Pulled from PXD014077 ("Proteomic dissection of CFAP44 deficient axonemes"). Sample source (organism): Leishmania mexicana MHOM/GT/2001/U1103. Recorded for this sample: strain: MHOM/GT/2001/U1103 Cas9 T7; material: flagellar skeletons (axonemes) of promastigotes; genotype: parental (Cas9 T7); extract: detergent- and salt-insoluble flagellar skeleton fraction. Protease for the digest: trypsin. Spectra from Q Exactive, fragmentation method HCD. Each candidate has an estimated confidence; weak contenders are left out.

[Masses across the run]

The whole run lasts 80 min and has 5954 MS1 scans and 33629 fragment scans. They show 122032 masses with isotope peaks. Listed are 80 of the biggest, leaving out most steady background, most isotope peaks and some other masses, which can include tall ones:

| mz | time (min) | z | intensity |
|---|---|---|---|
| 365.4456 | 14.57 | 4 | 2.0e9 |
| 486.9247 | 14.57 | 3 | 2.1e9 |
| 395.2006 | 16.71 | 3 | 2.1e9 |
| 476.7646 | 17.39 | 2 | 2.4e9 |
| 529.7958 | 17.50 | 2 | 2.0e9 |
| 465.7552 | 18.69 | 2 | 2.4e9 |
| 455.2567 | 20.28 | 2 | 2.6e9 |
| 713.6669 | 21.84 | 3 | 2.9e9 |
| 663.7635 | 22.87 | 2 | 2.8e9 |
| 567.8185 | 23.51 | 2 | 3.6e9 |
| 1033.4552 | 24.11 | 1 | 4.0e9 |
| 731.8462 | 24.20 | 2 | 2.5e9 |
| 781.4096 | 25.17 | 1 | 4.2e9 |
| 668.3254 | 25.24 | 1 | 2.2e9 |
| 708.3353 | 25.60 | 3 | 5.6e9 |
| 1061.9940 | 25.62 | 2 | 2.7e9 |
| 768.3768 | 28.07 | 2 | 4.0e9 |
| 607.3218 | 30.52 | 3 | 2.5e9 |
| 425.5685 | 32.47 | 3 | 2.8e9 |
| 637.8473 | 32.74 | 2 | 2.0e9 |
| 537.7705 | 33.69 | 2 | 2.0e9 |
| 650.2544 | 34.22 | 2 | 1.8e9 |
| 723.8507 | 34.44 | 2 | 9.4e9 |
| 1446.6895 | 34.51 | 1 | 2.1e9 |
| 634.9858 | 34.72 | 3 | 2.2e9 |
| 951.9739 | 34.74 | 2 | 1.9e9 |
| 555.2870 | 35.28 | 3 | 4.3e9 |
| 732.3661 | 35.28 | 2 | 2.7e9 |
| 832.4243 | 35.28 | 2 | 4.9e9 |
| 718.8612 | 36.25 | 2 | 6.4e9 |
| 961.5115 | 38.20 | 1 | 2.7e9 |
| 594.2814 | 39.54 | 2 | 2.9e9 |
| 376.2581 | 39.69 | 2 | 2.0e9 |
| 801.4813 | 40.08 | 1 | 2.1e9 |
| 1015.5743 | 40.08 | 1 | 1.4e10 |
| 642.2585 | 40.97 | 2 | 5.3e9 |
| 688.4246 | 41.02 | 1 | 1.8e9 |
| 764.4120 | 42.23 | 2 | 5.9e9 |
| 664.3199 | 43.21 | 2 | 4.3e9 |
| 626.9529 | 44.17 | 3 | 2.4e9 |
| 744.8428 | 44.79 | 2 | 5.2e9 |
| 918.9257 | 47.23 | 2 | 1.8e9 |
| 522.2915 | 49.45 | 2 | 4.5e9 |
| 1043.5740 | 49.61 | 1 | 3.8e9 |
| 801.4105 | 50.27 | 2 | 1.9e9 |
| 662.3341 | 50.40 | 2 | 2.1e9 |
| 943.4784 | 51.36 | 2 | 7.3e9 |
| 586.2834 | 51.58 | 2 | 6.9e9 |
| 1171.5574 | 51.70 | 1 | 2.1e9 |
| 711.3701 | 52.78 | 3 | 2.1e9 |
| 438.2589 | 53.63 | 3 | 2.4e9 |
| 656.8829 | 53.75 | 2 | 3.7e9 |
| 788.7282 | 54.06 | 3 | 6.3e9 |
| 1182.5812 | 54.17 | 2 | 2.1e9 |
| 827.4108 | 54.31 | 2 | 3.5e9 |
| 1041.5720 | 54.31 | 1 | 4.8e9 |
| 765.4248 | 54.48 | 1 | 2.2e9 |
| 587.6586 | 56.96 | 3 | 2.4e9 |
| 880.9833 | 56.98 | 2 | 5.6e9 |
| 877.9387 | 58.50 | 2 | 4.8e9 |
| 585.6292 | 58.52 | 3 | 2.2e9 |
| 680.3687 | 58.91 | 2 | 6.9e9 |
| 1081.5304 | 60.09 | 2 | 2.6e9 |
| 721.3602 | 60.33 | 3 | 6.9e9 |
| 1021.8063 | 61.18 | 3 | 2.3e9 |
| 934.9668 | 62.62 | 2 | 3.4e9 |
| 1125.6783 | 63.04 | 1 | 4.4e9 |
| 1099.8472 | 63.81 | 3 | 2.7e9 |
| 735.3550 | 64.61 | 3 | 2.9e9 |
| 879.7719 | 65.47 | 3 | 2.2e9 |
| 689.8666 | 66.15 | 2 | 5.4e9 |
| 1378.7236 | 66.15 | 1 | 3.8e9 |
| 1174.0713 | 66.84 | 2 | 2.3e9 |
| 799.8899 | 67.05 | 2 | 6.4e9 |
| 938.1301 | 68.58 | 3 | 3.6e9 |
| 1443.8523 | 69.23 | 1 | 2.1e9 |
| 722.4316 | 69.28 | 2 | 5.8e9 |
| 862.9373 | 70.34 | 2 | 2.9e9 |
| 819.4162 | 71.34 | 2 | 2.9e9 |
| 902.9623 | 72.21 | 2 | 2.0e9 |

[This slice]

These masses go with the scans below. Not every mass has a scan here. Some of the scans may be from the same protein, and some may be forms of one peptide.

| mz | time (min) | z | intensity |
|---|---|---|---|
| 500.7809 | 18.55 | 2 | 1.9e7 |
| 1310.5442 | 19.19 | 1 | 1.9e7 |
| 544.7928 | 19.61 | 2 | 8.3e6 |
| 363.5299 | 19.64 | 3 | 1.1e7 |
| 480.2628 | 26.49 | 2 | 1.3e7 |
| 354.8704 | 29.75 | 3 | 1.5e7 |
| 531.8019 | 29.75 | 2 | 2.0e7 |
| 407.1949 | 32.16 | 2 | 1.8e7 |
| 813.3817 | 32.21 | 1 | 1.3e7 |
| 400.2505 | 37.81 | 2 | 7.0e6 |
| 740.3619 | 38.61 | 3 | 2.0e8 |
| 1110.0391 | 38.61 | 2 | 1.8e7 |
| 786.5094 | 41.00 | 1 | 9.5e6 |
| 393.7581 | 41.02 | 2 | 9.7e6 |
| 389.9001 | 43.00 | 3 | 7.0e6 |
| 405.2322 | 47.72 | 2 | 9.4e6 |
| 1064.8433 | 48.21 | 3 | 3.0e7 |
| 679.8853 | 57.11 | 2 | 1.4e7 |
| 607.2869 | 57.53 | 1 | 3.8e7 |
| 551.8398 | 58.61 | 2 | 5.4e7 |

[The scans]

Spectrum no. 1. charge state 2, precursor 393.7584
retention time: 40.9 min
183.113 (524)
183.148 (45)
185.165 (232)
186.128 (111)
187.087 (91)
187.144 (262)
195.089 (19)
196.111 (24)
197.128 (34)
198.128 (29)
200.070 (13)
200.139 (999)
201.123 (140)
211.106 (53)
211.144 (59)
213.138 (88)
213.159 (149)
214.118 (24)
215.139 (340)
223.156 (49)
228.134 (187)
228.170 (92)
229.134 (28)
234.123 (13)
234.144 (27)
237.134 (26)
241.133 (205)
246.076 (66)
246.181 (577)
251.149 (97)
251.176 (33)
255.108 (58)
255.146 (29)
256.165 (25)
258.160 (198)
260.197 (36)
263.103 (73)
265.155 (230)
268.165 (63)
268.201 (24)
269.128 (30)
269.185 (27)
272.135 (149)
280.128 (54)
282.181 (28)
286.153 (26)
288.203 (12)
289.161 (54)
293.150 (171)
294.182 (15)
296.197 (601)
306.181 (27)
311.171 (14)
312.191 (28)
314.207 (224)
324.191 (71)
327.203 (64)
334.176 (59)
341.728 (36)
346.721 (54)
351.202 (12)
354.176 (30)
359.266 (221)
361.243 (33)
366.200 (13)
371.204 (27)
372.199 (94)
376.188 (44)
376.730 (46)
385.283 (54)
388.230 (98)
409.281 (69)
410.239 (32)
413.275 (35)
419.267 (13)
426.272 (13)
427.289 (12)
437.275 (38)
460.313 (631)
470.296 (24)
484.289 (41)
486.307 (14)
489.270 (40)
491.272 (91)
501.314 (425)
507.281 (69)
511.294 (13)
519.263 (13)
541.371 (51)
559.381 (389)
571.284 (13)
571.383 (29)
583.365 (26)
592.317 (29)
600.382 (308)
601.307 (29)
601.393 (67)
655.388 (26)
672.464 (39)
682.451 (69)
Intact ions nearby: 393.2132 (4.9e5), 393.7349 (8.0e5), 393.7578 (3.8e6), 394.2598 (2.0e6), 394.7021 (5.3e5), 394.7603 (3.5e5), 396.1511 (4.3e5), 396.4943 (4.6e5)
Leading candidate: NLVTLVK (highly likely, 95%)
Source protein: Kinesin-like protein (LMXM_23_0560, E9AW71)
Explained peaks:
200.139	a2
211.106	b2-NH3
228.134	b2
228.170	y2-H2O
246.181	y2
296.197	internal-LVT-H2O
314.207	internal-LVT
327.203	b3
359.266	y3
410.239	b4-H2O
413.275	internal-VTLV
427.289	internal-LVTL
460.313	y4
541.371	y5-H2O
559.381	y5
672.464	y6

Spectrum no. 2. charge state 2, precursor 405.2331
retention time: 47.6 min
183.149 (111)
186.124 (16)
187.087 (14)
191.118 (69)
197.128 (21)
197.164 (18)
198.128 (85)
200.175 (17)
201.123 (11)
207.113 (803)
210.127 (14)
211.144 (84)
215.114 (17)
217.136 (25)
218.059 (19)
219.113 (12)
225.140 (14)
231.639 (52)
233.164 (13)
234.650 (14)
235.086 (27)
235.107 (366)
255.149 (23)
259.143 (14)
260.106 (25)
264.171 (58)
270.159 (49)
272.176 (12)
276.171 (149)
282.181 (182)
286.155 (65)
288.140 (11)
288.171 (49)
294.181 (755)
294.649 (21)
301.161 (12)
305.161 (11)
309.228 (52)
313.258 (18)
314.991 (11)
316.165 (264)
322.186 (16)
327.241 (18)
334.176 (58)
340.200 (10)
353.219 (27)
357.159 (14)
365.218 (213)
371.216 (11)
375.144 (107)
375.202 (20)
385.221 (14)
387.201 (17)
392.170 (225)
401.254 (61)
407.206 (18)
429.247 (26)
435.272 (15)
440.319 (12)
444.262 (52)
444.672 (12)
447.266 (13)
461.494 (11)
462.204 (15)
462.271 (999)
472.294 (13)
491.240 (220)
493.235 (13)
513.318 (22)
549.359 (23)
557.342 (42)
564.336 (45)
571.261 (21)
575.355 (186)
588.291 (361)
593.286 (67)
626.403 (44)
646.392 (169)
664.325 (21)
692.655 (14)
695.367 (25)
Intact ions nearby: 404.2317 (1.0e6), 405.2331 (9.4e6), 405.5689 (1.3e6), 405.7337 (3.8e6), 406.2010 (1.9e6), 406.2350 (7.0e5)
Leading candidate: YALPAFK (almost certain, 99%)
Source protein: Kinesin-like protein (LMXM_23_0560, E9AW71)
Explained peaks:
183.149	internal-LP-CO
191.118	internal-AF-CO
207.113	a2
211.144	internal-LP
219.113	internal-AF
231.639	y4^2
235.107	b2
276.171	y2-H2O
282.181	internal-ALP
294.181	y2
316.165	internal-PAF
353.219	internal-ALPA
365.218	y3
429.247	internal-LPAF
444.262	y4-H2O
462.271	y4
575.355	y5
646.392	y6

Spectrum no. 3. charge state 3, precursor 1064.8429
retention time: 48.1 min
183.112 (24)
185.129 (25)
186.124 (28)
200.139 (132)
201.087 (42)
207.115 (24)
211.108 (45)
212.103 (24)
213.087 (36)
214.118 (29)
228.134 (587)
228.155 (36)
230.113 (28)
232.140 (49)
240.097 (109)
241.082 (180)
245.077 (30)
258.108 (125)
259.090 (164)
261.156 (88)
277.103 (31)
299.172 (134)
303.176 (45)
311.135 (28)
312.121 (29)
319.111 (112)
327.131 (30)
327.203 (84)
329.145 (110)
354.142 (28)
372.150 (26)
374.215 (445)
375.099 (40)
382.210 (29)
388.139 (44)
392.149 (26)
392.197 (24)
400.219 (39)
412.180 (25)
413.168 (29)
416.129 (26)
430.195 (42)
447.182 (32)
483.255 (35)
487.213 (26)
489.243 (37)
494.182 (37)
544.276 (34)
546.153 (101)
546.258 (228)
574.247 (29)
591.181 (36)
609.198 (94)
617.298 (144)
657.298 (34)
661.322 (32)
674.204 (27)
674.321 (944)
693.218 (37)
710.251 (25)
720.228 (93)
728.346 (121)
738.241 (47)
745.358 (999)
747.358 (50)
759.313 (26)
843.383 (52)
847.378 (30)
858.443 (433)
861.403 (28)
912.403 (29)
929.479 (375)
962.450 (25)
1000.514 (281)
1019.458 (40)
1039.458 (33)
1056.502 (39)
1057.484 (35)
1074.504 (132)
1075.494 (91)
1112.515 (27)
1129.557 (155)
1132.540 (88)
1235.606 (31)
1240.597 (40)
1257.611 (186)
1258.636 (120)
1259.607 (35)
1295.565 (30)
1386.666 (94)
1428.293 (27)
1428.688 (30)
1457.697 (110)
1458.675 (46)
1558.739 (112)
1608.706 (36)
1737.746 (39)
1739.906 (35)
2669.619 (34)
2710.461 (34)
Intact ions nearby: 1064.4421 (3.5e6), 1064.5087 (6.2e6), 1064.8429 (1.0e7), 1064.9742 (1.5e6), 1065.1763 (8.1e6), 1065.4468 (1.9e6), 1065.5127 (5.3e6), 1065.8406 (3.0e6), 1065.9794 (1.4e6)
Leading candidate: NLATTSSADNVSTSGGGLTAEQEAAIAGAGDAAGR isolated at M+1 (almost certain, 99%)
Source protein: EF-hand domain-containing protein (LMXM_36_1450, E9ASR5)
Explained peaks:
185.129	internal-LA
186.124	internal-NV-CO
200.139	a2
201.087	internal-AE
211.108	b2-NH3
214.118	internal-NV
228.134	b2
230.113	internal-EQ-CO
232.140	y2
240.097	internal-EQ-H2O
258.108	internal-EQ
299.172	b3
303.176	y3
327.203	internal-AAIA
329.145	internal-DNV
374.215	y4
382.210	b4-H2O
400.219	b4
430.195	internal-TAEQ
483.255	b5-H2O
489.243	y5
546.258	y6
617.298	y7
657.298	y8-NH3
674.321	y8
745.358	y9
843.383	b9-H2O
858.443	y10
861.403	b9
929.479	y11
1000.514	y12
1056.502	b11-H2O
1057.484	b11-NH3
1074.504	b11
1129.557	y13
1240.597	y14-NH3
1257.611	y14
1386.666	y15
1457.697	y16
1558.739	y17

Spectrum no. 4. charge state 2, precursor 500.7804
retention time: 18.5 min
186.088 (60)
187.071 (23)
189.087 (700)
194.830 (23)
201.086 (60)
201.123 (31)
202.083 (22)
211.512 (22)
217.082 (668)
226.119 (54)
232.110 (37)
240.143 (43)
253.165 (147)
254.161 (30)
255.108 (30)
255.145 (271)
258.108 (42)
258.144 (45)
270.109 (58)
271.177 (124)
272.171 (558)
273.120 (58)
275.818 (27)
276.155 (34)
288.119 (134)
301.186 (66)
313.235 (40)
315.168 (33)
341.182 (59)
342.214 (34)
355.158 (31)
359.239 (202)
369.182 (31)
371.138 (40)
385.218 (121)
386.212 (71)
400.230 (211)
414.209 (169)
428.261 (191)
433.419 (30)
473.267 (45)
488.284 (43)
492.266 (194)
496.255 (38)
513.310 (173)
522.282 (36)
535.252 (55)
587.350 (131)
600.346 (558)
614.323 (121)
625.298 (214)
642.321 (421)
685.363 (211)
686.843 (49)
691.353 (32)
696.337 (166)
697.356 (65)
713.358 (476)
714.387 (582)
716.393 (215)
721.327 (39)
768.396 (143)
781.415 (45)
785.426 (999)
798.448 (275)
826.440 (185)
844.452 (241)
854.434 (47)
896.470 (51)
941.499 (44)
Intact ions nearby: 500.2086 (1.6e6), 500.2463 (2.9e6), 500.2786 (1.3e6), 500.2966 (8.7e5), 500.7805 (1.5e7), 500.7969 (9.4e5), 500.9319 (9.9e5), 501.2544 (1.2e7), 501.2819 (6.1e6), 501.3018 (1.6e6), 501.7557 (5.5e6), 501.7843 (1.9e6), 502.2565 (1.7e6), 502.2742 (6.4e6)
Leading candidate: RQEVEALR (almost certain, 99%)
Source protein: Kinesin-like protein (LMXM_23_0560, E9AW71)
Explained peaks:
271.177	y2-NH3
342.214	y3-NH3
359.239	y3
386.212	a3
414.209	b3
488.284	y4
492.266	prec-NH3^2
496.255	b4-NH3
587.350	y5
614.323	a5
625.298	b5-NH3
642.321	b5
685.363	a6
696.337	b6-NH3
713.358	b6
716.393	y6
798.448	a7
826.440	b7
844.452	y7

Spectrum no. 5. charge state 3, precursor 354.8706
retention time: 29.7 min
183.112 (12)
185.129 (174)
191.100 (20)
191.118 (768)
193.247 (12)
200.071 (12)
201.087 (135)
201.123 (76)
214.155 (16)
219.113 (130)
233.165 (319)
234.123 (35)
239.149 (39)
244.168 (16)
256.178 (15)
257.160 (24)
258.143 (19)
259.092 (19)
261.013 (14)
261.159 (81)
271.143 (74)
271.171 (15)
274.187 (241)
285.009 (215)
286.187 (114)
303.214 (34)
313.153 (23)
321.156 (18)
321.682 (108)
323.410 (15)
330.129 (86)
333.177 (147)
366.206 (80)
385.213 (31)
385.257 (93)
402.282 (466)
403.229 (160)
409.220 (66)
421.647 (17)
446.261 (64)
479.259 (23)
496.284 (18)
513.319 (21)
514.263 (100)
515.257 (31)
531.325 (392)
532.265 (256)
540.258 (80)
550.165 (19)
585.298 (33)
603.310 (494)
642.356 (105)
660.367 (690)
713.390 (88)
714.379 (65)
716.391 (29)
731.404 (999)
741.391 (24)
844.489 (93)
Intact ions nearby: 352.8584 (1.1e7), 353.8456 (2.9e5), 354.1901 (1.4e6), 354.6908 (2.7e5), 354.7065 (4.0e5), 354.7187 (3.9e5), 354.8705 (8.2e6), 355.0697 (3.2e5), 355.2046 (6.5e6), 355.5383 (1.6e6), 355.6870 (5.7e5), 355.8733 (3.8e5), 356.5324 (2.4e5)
Leading candidate: AFLAEEVRK (almost certain, 99%)
Source protein: EF-hand domain-containing protein (LMXM_36_1450, E9ASR5)
Explained peaks:
185.129	internal-LA
191.118	a2
201.087	internal-AE
219.113	b2
233.165	internal-FL-CO
256.178	internal-VR
257.160	y4-H2O^2
259.092	internal-EE
261.159	internal-FL
286.187	y2-NH3
303.214	y2
321.682	y5-H2O^2
330.129	internal-AEE
366.206	y6^2
385.257	y3-NH3
402.282	y3
496.284	y8^2
513.319	y4-H2O
514.263	b5-H2O
531.325	y4
642.356	y5-H2O
660.367	y5
713.390	y6-H2O
714.379	y6-NH3
731.404	y6
844.489	y7

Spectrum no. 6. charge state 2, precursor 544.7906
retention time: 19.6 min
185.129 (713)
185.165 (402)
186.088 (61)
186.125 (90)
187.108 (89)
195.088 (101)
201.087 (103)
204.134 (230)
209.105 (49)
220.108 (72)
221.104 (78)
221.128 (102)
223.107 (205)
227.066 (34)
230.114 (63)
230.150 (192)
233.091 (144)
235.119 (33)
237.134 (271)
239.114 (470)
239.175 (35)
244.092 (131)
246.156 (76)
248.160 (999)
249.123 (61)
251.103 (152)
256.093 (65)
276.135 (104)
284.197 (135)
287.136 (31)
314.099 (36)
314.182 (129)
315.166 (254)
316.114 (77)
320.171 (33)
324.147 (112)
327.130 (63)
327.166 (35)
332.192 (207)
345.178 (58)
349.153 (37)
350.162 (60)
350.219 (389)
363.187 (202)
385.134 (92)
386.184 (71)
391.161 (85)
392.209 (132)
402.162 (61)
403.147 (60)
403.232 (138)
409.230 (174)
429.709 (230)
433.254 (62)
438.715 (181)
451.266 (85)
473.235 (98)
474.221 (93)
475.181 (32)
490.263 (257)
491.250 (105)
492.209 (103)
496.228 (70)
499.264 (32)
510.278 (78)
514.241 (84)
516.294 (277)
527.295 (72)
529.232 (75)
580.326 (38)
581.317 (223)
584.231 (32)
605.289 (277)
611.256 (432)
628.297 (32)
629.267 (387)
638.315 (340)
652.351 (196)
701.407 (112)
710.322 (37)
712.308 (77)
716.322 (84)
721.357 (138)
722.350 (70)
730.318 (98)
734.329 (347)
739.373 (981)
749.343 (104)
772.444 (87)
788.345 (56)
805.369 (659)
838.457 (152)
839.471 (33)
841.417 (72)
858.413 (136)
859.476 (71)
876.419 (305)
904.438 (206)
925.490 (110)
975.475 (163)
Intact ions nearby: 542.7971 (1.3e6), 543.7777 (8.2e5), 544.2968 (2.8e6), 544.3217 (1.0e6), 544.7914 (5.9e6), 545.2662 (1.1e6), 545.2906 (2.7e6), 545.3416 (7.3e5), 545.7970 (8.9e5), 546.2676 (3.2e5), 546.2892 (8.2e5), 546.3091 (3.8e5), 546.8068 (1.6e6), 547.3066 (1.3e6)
Leading candidate: IVHTFQDTK (almost certain, 99%)
Source protein: Kinesin-like protein (LMXM_23_0560, E9AW71)
Explained peaks:
185.165	a2
230.150	y2-H2O
248.160	y2
345.178	y3-H2O
350.219	b3
363.187	y3
386.184	internal-HTF
391.161	internal-FQD
429.709	y7-H2O^2
433.254	b4-H2O
438.715	y7^2
451.266	b4
473.235	y4-H2O
474.221	y4-NH3
491.250	y4
492.209	internal-TFQD
514.241	internal-HTFQ
580.326	b5-H2O
638.315	y5
721.357	y6-H2O
841.417	b7
858.413	y7-H2O
876.419	y7

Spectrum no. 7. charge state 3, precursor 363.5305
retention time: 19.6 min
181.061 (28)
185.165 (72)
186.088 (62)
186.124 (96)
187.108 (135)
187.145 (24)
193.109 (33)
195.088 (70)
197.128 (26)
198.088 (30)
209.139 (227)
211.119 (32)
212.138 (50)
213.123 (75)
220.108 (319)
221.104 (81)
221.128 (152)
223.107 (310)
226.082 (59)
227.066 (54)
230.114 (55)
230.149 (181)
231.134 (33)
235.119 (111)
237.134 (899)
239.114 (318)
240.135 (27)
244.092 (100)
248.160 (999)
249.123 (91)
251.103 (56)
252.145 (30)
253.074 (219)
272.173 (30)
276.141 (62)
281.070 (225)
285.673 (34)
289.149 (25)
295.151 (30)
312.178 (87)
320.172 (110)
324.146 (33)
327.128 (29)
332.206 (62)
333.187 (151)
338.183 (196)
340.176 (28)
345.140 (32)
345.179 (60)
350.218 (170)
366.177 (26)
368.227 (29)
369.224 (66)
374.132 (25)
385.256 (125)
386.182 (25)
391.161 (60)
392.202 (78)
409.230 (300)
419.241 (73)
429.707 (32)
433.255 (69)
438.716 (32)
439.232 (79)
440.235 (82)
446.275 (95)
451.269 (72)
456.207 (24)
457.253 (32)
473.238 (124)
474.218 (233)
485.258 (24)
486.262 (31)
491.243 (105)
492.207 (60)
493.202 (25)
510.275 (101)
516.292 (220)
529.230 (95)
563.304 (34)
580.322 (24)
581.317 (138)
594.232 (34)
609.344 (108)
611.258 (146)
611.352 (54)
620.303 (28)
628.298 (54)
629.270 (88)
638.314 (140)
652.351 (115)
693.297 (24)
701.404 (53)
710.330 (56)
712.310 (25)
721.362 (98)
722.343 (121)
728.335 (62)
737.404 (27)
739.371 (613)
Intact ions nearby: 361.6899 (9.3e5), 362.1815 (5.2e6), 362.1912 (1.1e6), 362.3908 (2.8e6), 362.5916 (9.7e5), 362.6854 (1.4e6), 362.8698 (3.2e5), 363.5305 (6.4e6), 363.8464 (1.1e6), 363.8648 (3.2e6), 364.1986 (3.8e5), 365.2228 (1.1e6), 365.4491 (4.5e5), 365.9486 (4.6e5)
The same neutral mass as scan 6, in a different charge state and at about the same time. Recurring here: that scan's b3, b4, y2, y4, y5 and y7^2.
Leading candidate: IVHTFQDTK (almost certain, 99%)
Source protein: Kinesin-like protein (LMXM_23_0560, E9AW71)
Explained peaks:
185.165	a2
230.149	y2-H2O
231.134	y2-NH3
248.160	y2
320.172	internal-VHT-H2O
327.128	internal-QDT-H2O
332.206	b3-H2O
338.183	internal-VHT
345.140	internal-QDT
345.179	y3-H2O
350.218	b3
386.182	internal-HTF
391.161	internal-FQD
429.707	y7-H2O^2
433.255	b4-H2O
438.716	y7^2
451.269	b4
473.238	y4-H2O
474.218	y4-NH3
491.243	y4
492.207	internal-TFQD
580.322	b5-H2O
620.303	y5-H2O
638.314	y5
721.362	y6-H2O
722.343	y6-NH3
739.371	y6
Probable second peptide in the scan: YSVSAATPHR, 3+, precursor 363.52. Ions: b2 251.103, y2 312.178, y3 409.230, y4 510.275, y5 581.317, y6 652.351

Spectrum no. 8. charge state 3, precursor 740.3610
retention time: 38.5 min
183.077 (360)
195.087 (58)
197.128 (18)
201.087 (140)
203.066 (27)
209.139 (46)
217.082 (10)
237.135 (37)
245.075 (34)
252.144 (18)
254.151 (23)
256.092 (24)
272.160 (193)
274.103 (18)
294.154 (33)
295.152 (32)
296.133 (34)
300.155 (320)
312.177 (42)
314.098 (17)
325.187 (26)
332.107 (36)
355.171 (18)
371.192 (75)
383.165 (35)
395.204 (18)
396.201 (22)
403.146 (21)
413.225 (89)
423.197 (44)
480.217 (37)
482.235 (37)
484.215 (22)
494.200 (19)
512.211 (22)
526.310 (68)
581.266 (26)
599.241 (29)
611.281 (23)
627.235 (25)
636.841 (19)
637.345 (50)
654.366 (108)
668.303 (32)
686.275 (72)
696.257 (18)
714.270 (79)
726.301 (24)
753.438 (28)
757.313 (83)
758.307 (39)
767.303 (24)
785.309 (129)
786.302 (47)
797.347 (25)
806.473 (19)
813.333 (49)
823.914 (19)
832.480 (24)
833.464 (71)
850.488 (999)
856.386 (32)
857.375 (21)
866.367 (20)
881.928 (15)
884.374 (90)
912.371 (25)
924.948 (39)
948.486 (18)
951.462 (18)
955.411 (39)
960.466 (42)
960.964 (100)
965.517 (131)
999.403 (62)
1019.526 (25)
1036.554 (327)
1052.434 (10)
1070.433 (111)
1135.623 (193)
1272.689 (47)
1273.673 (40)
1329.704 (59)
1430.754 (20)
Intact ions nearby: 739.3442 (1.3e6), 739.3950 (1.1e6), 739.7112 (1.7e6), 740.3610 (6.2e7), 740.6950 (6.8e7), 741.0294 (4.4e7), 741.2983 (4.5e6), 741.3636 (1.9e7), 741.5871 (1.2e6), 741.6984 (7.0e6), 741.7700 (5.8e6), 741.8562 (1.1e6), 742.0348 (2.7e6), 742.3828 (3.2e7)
Leading candidate: [+42.0106]-SAVASDESTGHVADPVQLTHR (almost certain, 99%)
Source protein: EF-hand domain-containing protein (LMXM_36_1450, E9ASR5)
Explained peaks:
183.077	b2-H2O
195.087	internal-GH
197.128	internal-PV
201.087	b2
203.066	internal-SD
209.139	internal-HV-CO
217.082	internal-ES
237.135	internal-HV
245.075	internal-DE
256.092	internal-ASD-H2O
272.160	a3
274.103	internal-ASD
294.154	internal-GHV
295.152	y2-NH3
296.133	internal-TGH
300.155	b3
312.177	y2
314.098	internal-SDE-H2O
325.187	internal-PVQ
332.107	internal-SDE
371.192	b4
383.165	internal-STGH
395.204	internal-TGHV
396.201	y3-NH3
403.146	internal-ASDE
413.225	y3
423.197	internal-HVAD
526.310	y4
636.841	y11^2
637.345	y5-NH3
654.366	y5
753.438	y6
823.914	y15^2
832.480	y7-H2O
833.464	y7-NH3
850.488	y7
924.948	y17^2
948.486	y8-NH3
951.462	y18-H2O^2
960.466	y18^2
965.517	y8
1019.526	y9-NH3
1036.554	y9
1135.623	y10
1272.689	y11
1329.704	y12
1430.754	y13

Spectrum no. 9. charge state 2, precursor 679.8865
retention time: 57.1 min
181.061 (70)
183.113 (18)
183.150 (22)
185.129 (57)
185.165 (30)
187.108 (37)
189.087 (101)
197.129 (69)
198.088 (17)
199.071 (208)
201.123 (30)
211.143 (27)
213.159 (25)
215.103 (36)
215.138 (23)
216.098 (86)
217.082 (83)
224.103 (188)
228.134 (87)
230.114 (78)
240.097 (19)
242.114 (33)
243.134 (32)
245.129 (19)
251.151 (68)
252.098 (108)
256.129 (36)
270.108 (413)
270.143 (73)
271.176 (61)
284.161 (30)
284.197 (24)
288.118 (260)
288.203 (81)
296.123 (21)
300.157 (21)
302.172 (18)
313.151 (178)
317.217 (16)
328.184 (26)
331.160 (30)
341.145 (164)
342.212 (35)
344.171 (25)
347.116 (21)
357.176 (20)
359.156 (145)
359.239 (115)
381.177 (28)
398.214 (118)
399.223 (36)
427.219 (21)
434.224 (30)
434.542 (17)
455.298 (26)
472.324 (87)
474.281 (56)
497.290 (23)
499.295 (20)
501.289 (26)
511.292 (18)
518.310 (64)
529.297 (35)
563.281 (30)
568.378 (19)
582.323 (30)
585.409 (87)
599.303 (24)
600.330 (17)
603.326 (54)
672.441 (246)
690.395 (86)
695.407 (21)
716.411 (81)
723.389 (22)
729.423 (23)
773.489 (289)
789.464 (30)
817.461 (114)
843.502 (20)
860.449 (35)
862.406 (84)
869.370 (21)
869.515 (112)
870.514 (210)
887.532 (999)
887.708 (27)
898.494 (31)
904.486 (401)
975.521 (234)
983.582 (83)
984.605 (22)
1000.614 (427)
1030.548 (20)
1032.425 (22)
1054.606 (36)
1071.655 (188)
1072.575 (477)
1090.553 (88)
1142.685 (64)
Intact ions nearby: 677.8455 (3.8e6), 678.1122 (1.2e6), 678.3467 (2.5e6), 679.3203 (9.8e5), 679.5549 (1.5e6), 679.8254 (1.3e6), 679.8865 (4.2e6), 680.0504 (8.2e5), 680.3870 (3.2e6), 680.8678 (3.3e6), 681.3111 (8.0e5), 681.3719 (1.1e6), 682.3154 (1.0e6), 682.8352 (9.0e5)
Leading candidate: ESAAINTSLLALR (almost certain, 99%)
Source protein: Kinesin-like protein (LMXM_23_0560, E9AW71)
Explained peaks:
183.113	internal-SL-H2O
185.129	internal-AI
189.087	a2
198.088	internal-NT-H2O
199.071	b2-H2O
201.123	internal-SL
216.098	internal-NT
217.082	b2
228.134	internal-IN
230.114	internal-SAA
270.108	b3-H2O
271.176	y2-NH3
284.161	internal-TSL-H2O
288.118	b3
288.203	y2
302.172	internal-TSL
331.160	a4
341.145	b4-H2O
342.212	y3-NH3
359.156	b4
359.239	y3
455.298	y4-NH3
472.324	y4
568.378	y5-NH3
585.409	y5
672.441	y6
773.489	y7
869.515	y8-H2O
887.532	y8
983.582	y9-NH3
1000.614	y9
1071.655	y10
1142.685	y11
Probable second peptide in the scan: STVPASTLEIWR, 2+, precursor 680.37. Ions: y3 474.281, y4 603.326, y5 716.411, y6 817.461, y7 904.486, y8 975.521, y9 1072.575

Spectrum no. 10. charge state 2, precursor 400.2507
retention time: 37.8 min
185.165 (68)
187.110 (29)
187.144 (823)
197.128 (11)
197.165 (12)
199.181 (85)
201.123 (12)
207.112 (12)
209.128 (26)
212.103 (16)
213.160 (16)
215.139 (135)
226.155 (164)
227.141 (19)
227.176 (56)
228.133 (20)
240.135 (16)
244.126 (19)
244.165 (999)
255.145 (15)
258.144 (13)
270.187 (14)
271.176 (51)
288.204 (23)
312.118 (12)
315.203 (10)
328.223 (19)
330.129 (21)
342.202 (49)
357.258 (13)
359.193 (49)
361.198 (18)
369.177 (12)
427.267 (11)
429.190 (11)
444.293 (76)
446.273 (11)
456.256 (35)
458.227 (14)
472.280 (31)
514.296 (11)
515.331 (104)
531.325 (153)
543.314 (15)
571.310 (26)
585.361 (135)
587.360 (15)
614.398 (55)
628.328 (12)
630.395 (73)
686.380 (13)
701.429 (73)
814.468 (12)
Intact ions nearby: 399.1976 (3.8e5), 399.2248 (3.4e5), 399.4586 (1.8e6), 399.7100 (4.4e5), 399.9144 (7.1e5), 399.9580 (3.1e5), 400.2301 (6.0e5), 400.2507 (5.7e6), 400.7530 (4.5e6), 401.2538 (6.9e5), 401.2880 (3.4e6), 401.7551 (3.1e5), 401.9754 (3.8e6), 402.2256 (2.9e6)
Leading candidate: TILLDPK (almost certain, 98%)
Source protein: Kinesin-like protein (LMXM_23_0560, E9AW71)
Explained peaks:
187.144	a2
197.128	b2-H2O
199.181	internal-IL-CO
215.139	b2
226.155	y2-H2O
227.141	y2-NH3
227.176	internal-IL
244.165	y2
328.223	b3
342.202	internal-LLD
359.193	y3
472.280	y4
585.361	y5

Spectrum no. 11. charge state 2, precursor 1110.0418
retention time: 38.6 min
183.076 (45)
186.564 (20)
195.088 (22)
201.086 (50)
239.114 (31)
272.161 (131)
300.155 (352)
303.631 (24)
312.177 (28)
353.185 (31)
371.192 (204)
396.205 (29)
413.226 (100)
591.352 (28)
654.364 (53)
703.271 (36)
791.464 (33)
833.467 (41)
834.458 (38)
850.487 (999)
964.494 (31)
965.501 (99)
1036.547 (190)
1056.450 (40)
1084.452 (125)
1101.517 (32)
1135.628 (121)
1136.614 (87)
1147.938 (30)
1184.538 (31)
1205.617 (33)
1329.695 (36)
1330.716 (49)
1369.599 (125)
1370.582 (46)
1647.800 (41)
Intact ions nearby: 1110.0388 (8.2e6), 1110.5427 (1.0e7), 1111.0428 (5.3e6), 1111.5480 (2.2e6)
Same neutral mass as scan 8, at another charge and at about the same time. The peaks in common include that scan's y2, y3, y5, y7, y8, y9, y10 and y12.
Leading candidate: [+42.0106]-SAVASDESTGHVADPVQLTHR (almost certain, 99%)
Source protein: EF-hand domain-containing protein (LMXM_36_1450, E9ASR5)
Explained peaks:
183.076	b2-H2O
195.088	internal-GH
201.086	b2
239.114	internal-TH
272.161	a3
300.155	b3
312.177	y2
353.185	b4-H2O
371.192	b4
396.205	y3-NH3
413.226	y3
654.364	y5
833.467	y7-NH3
850.487	y7
965.501	y8
1036.547	y9
1056.450	a11
1084.452	b11
1101.517	prec-NH3^2
1135.628	y10
1329.695	y12
1369.599	b14

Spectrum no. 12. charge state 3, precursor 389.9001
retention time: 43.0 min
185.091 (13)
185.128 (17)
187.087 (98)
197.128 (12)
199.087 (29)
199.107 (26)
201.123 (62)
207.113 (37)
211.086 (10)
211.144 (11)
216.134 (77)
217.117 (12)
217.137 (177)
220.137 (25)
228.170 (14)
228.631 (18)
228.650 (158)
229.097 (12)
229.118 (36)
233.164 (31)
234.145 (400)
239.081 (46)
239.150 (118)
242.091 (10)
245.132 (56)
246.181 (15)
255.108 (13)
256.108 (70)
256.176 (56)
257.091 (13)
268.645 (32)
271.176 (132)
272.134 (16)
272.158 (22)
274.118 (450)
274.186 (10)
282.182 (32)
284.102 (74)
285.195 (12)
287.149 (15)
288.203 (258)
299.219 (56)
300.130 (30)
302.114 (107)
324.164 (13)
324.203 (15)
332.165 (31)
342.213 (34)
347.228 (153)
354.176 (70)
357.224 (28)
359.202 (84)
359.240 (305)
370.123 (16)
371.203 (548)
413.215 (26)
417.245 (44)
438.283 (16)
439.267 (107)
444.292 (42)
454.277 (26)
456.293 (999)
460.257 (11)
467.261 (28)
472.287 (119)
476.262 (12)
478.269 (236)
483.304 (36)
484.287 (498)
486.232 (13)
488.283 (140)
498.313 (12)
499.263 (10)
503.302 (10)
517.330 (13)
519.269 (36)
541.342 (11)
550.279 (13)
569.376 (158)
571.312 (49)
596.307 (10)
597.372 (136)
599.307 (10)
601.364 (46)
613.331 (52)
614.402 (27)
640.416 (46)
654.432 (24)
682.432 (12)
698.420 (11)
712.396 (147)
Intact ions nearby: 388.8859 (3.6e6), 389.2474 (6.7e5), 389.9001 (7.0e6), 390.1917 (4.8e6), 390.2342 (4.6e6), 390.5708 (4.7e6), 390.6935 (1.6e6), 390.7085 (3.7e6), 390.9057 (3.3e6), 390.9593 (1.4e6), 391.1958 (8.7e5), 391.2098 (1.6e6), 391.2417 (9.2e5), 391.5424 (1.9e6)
Leading candidate: VRDLLDPALR (almost certain, 99%)
Source protein: Kinesin-like protein (LMXM_23_0560, E9AW71)
Explained peaks:
185.128	internal-AL
201.123	internal-DL-CO
220.137	y4-NH3^2
228.650	y4^2
229.118	internal-DL
239.150	b2-NH3
256.176	b2
271.176	y2-NH3
272.134	internal-RD
282.182	internal-PAL
288.203	y2
342.213	y3-NH3
354.176	b3-NH3
359.240	y3
371.203	b3
438.283	y4-H2O
439.267	y4-NH3
456.293	y4
467.261	b4-NH3
484.287	b4
488.283	b9-H2O^2
569.376	a5
597.372	b5
712.396	b6
Probable second peptide in the scan: TTRLPLAELR, 3+, precursor 390.57. Ions: b3 359.202, y3 417.245, b4 472.287, y5 601.364, y6 698.420

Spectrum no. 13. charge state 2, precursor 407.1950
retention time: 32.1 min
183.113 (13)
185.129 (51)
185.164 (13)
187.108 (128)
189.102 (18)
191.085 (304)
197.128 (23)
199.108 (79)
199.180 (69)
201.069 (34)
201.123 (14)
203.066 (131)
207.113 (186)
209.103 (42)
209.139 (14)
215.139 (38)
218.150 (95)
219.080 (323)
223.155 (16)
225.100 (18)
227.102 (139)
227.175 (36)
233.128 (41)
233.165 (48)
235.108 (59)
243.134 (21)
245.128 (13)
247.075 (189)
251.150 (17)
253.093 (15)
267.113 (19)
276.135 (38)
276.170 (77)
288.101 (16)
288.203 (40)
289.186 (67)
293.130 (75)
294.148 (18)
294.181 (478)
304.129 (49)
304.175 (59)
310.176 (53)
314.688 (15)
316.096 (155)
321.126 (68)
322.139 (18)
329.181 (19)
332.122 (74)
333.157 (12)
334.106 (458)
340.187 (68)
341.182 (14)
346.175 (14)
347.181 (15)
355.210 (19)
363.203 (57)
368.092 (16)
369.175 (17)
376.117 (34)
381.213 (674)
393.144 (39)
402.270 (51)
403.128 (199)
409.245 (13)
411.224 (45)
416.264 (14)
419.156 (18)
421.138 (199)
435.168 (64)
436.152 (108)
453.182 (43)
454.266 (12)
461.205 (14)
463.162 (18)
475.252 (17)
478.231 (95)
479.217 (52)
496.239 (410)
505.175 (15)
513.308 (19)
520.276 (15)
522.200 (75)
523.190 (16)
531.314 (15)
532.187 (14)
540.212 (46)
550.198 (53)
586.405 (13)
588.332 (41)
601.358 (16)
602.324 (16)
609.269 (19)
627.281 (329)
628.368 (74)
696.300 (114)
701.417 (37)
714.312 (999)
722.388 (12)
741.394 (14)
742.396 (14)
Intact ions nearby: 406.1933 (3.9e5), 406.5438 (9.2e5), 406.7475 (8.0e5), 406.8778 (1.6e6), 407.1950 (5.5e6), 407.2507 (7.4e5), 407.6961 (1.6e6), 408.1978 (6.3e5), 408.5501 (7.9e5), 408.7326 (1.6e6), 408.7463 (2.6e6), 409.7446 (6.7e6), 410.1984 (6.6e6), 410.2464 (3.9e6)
Leading candidate: VSMDSFK (almost certain, 99%)
Source protein: EF-hand domain-containing protein (LMXM_36_1450, E9ASR5)
Explained peaks:
187.108	b2
191.085	internal-SM-CO
201.069	internal-SM-H2O
203.066	internal-DS
207.113	internal-SF-CO
219.080	internal-SM
235.108	internal-SF
247.075	internal-MD
276.170	y2-H2O
294.181	y2
316.096	internal-SMD-H2O
334.106	internal-SMD
363.203	y3-H2O
381.213	y3
421.138	internal-SMDS
478.231	y4-H2O
479.217	y4-NH3
496.239	y4
609.269	y5-H2O
627.281	y5
696.300	y6-H2O
714.312	y6

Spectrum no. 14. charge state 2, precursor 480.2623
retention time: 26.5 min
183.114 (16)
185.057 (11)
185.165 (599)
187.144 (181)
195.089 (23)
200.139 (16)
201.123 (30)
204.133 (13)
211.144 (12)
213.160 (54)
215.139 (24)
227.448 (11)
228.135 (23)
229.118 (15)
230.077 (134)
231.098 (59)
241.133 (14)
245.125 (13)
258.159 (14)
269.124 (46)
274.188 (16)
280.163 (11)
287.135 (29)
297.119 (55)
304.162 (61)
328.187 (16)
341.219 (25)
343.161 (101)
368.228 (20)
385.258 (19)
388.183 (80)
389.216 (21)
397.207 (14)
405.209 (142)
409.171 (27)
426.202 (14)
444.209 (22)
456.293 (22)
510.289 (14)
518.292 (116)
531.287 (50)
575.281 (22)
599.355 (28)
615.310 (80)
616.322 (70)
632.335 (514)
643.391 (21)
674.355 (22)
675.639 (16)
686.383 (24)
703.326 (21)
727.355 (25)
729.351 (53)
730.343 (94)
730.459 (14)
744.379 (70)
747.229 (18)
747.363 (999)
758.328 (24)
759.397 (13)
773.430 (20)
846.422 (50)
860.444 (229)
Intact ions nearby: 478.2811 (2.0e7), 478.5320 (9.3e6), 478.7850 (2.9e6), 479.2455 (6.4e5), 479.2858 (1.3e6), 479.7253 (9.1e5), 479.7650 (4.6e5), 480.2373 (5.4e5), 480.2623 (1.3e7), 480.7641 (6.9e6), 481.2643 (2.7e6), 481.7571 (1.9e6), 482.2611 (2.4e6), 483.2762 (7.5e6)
Leading candidate: VIDNLTER (almost certain, 99%)
Source protein: Kinesin-like protein (LMXM_23_0560, E9AW71)
Explained peaks:
185.165	a2
187.144	internal-LT-CO
200.139	internal-NL-CO
201.123	internal-ID-CO
213.160	b2
215.139	internal-LT
228.135	internal-NL
229.118	internal-ID
230.077	internal-DN
231.098	internal-TE
287.135	y2-NH3
304.162	y2
328.187	b3
343.161	internal-IDN
388.183	y3-NH3
405.209	y3
444.209	internal-DNLT
518.292	y4
615.310	y5-NH3
632.335	y5
729.351	y6-H2O
730.343	y6-NH3
747.363	y6
860.444	y7

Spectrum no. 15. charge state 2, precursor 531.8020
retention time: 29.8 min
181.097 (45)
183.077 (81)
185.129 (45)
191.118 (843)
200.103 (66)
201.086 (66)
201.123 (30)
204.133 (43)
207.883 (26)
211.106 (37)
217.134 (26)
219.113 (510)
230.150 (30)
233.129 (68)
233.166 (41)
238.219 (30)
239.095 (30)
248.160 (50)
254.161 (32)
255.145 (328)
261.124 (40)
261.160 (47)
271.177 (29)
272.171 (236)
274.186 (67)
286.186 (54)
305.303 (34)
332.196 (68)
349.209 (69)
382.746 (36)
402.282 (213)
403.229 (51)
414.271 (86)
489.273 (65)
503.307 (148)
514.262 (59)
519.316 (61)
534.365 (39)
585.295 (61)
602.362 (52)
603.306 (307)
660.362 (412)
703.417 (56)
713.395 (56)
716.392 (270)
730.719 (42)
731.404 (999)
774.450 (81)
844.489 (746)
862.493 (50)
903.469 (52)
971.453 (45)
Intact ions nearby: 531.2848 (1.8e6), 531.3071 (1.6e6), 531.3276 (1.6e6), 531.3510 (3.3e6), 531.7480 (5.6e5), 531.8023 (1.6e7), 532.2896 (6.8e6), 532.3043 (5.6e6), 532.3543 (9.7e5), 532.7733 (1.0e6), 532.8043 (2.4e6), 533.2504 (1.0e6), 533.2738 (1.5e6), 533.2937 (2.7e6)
Same neutral mass as scan 5, at another charge and at about the same time. Recurring here: that scan's b2, y3, y5, y6 and y7.
Leading candidate: AFLAEEVRK (almost certain, 99%)
Source protein: EF-hand domain-containing protein (LMXM_36_1450, E9ASR5)
Explained peaks:
183.077	internal-AE-H2O
185.129	internal-LA
191.118	a2
201.086	internal-AE
219.113	b2
233.166	internal-FL-CO
261.160	internal-FL
286.186	y2-NH3
332.196	b3
402.282	y3
403.229	b4
514.262	b5-H2O
660.362	y5
713.395	y6-H2O
731.404	y6
844.489	y7

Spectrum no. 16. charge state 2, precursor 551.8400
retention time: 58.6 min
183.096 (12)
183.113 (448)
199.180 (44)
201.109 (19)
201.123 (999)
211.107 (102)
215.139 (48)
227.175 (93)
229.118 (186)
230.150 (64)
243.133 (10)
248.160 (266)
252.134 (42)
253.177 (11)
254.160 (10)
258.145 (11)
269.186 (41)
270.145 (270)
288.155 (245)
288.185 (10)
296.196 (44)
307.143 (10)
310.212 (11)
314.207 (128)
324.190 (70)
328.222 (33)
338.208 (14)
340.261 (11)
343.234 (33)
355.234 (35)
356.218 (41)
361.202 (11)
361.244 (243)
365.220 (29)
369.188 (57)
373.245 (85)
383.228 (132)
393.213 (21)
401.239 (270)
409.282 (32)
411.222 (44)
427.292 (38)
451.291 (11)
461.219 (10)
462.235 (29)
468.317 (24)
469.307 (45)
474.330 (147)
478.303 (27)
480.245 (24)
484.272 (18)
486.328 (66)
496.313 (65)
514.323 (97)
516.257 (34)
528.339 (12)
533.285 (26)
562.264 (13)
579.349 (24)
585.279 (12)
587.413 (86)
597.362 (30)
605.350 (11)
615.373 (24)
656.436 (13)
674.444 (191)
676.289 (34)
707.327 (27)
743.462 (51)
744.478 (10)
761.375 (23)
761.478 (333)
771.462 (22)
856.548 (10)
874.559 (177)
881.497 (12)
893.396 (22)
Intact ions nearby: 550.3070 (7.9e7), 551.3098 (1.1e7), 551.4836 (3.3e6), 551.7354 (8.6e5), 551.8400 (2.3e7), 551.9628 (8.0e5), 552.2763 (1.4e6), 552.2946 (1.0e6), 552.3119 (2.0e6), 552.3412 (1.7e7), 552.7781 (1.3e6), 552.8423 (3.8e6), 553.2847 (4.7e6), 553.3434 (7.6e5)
Leading candidate: EVLSSLLLTK (almost certain, 99%)
Source protein: EF-hand domain-containing protein (LMXM_36_1450, E9ASR5)
Explained peaks:
199.180	internal-LL-CO
201.123	a2
211.107	b2-H2O
215.139	internal-LT
227.175	internal-LL
229.118	b2
230.150	y2-H2O
248.160	y2
270.145	internal-LSS-H2O
288.155	internal-LSS
310.212	internal-LLT-H2O
314.207	a3
324.190	b3-H2O
328.222	internal-LLT
340.261	internal-LLL
343.234	y3-H2O
361.244	y3
401.239	internal-LSSL
411.222	b4-H2O
427.292	internal-SLLL
474.330	y4
587.413	y5
656.436	y6-H2O
674.444	y6
743.462	y7-H2O
761.478	y7
856.548	y8-H2O
874.559	y8

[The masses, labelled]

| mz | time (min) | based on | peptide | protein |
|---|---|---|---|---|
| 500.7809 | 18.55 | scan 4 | RQEVEALR | Kinesin-like protein (E9AW71) |
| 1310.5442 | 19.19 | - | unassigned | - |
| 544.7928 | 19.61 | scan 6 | IVHTFQDTK | Kinesin-like protein (E9AW71) |
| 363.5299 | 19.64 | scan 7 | IVHTFQDTK | Kinesin-like protein (E9AW71) |
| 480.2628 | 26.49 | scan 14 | VIDNLTER | Kinesin-like protein (E9AW71) |
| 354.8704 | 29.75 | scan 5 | AFLAEEVRK | EF-hand domain-containing protein (E9ASR5) |
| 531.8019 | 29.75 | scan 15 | AFLAEEVRK | EF-hand domain-containing protein (E9ASR5) |
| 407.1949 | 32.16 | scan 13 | VSMDSFK | EF-hand domain-containing protein (E9ASR5) |
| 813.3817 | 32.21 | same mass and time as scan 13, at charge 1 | VSMDSFK | EF-hand domain-containing protein (E9ASR5) |
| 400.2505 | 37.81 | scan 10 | TILLDPK | Kinesin-like protein (E9AW71) |
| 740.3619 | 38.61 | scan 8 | [+42.0106]-SAVASDESTGHVADPVQLTHR | EF-hand domain-containing protein (E9ASR5) |
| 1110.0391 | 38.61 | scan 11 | [+42.0106]-SAVASDESTGHVADPVQLTHR | EF-hand domain-containing protein (E9ASR5) |
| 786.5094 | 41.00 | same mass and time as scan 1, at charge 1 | NLVTLVK | Kinesin-like protein (E9AW71) |
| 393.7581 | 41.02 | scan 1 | NLVTLVK | Kinesin-like protein (E9AW71) |
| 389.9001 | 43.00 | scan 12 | VRDLLDPALR | Kinesin-like protein (E9AW71) |
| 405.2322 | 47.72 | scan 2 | YALPAFK | Kinesin-like protein (E9AW71) |
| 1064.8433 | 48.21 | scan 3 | NLATTSSADNVSTSGGGLTAEQEAAIAGAGDAAGR isolated at M+1 | EF-hand domain-containing protein (E9ASR5) |
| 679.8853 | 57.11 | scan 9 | ESAAINTSLLALR | Kinesin-like protein (E9AW71) |
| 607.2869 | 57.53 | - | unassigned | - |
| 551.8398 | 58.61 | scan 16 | EVLSSLLLTK | EF-hand domain-containing protein (E9ASR5) |

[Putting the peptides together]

- Scans 1, 2, 4, 6, 7, 9, 10, 12 and 14: 8 peptides of Kinesin-like protein (LMXM_23_0560, E9AW71). These scans cover residues 17-23, 47-55, 162-171, 253-259, 284-296, 298-305, 379-385 and 572-579 of its 656 residues.
- Scans 3, 5, 8, 11, 13, 15 and 16: 5 peptides of EF-hand domain-containing protein (LMXM_36_1450, E9ASR5). These scans cover residues 2-22, 50-58 and 99-150 of its 154 residues.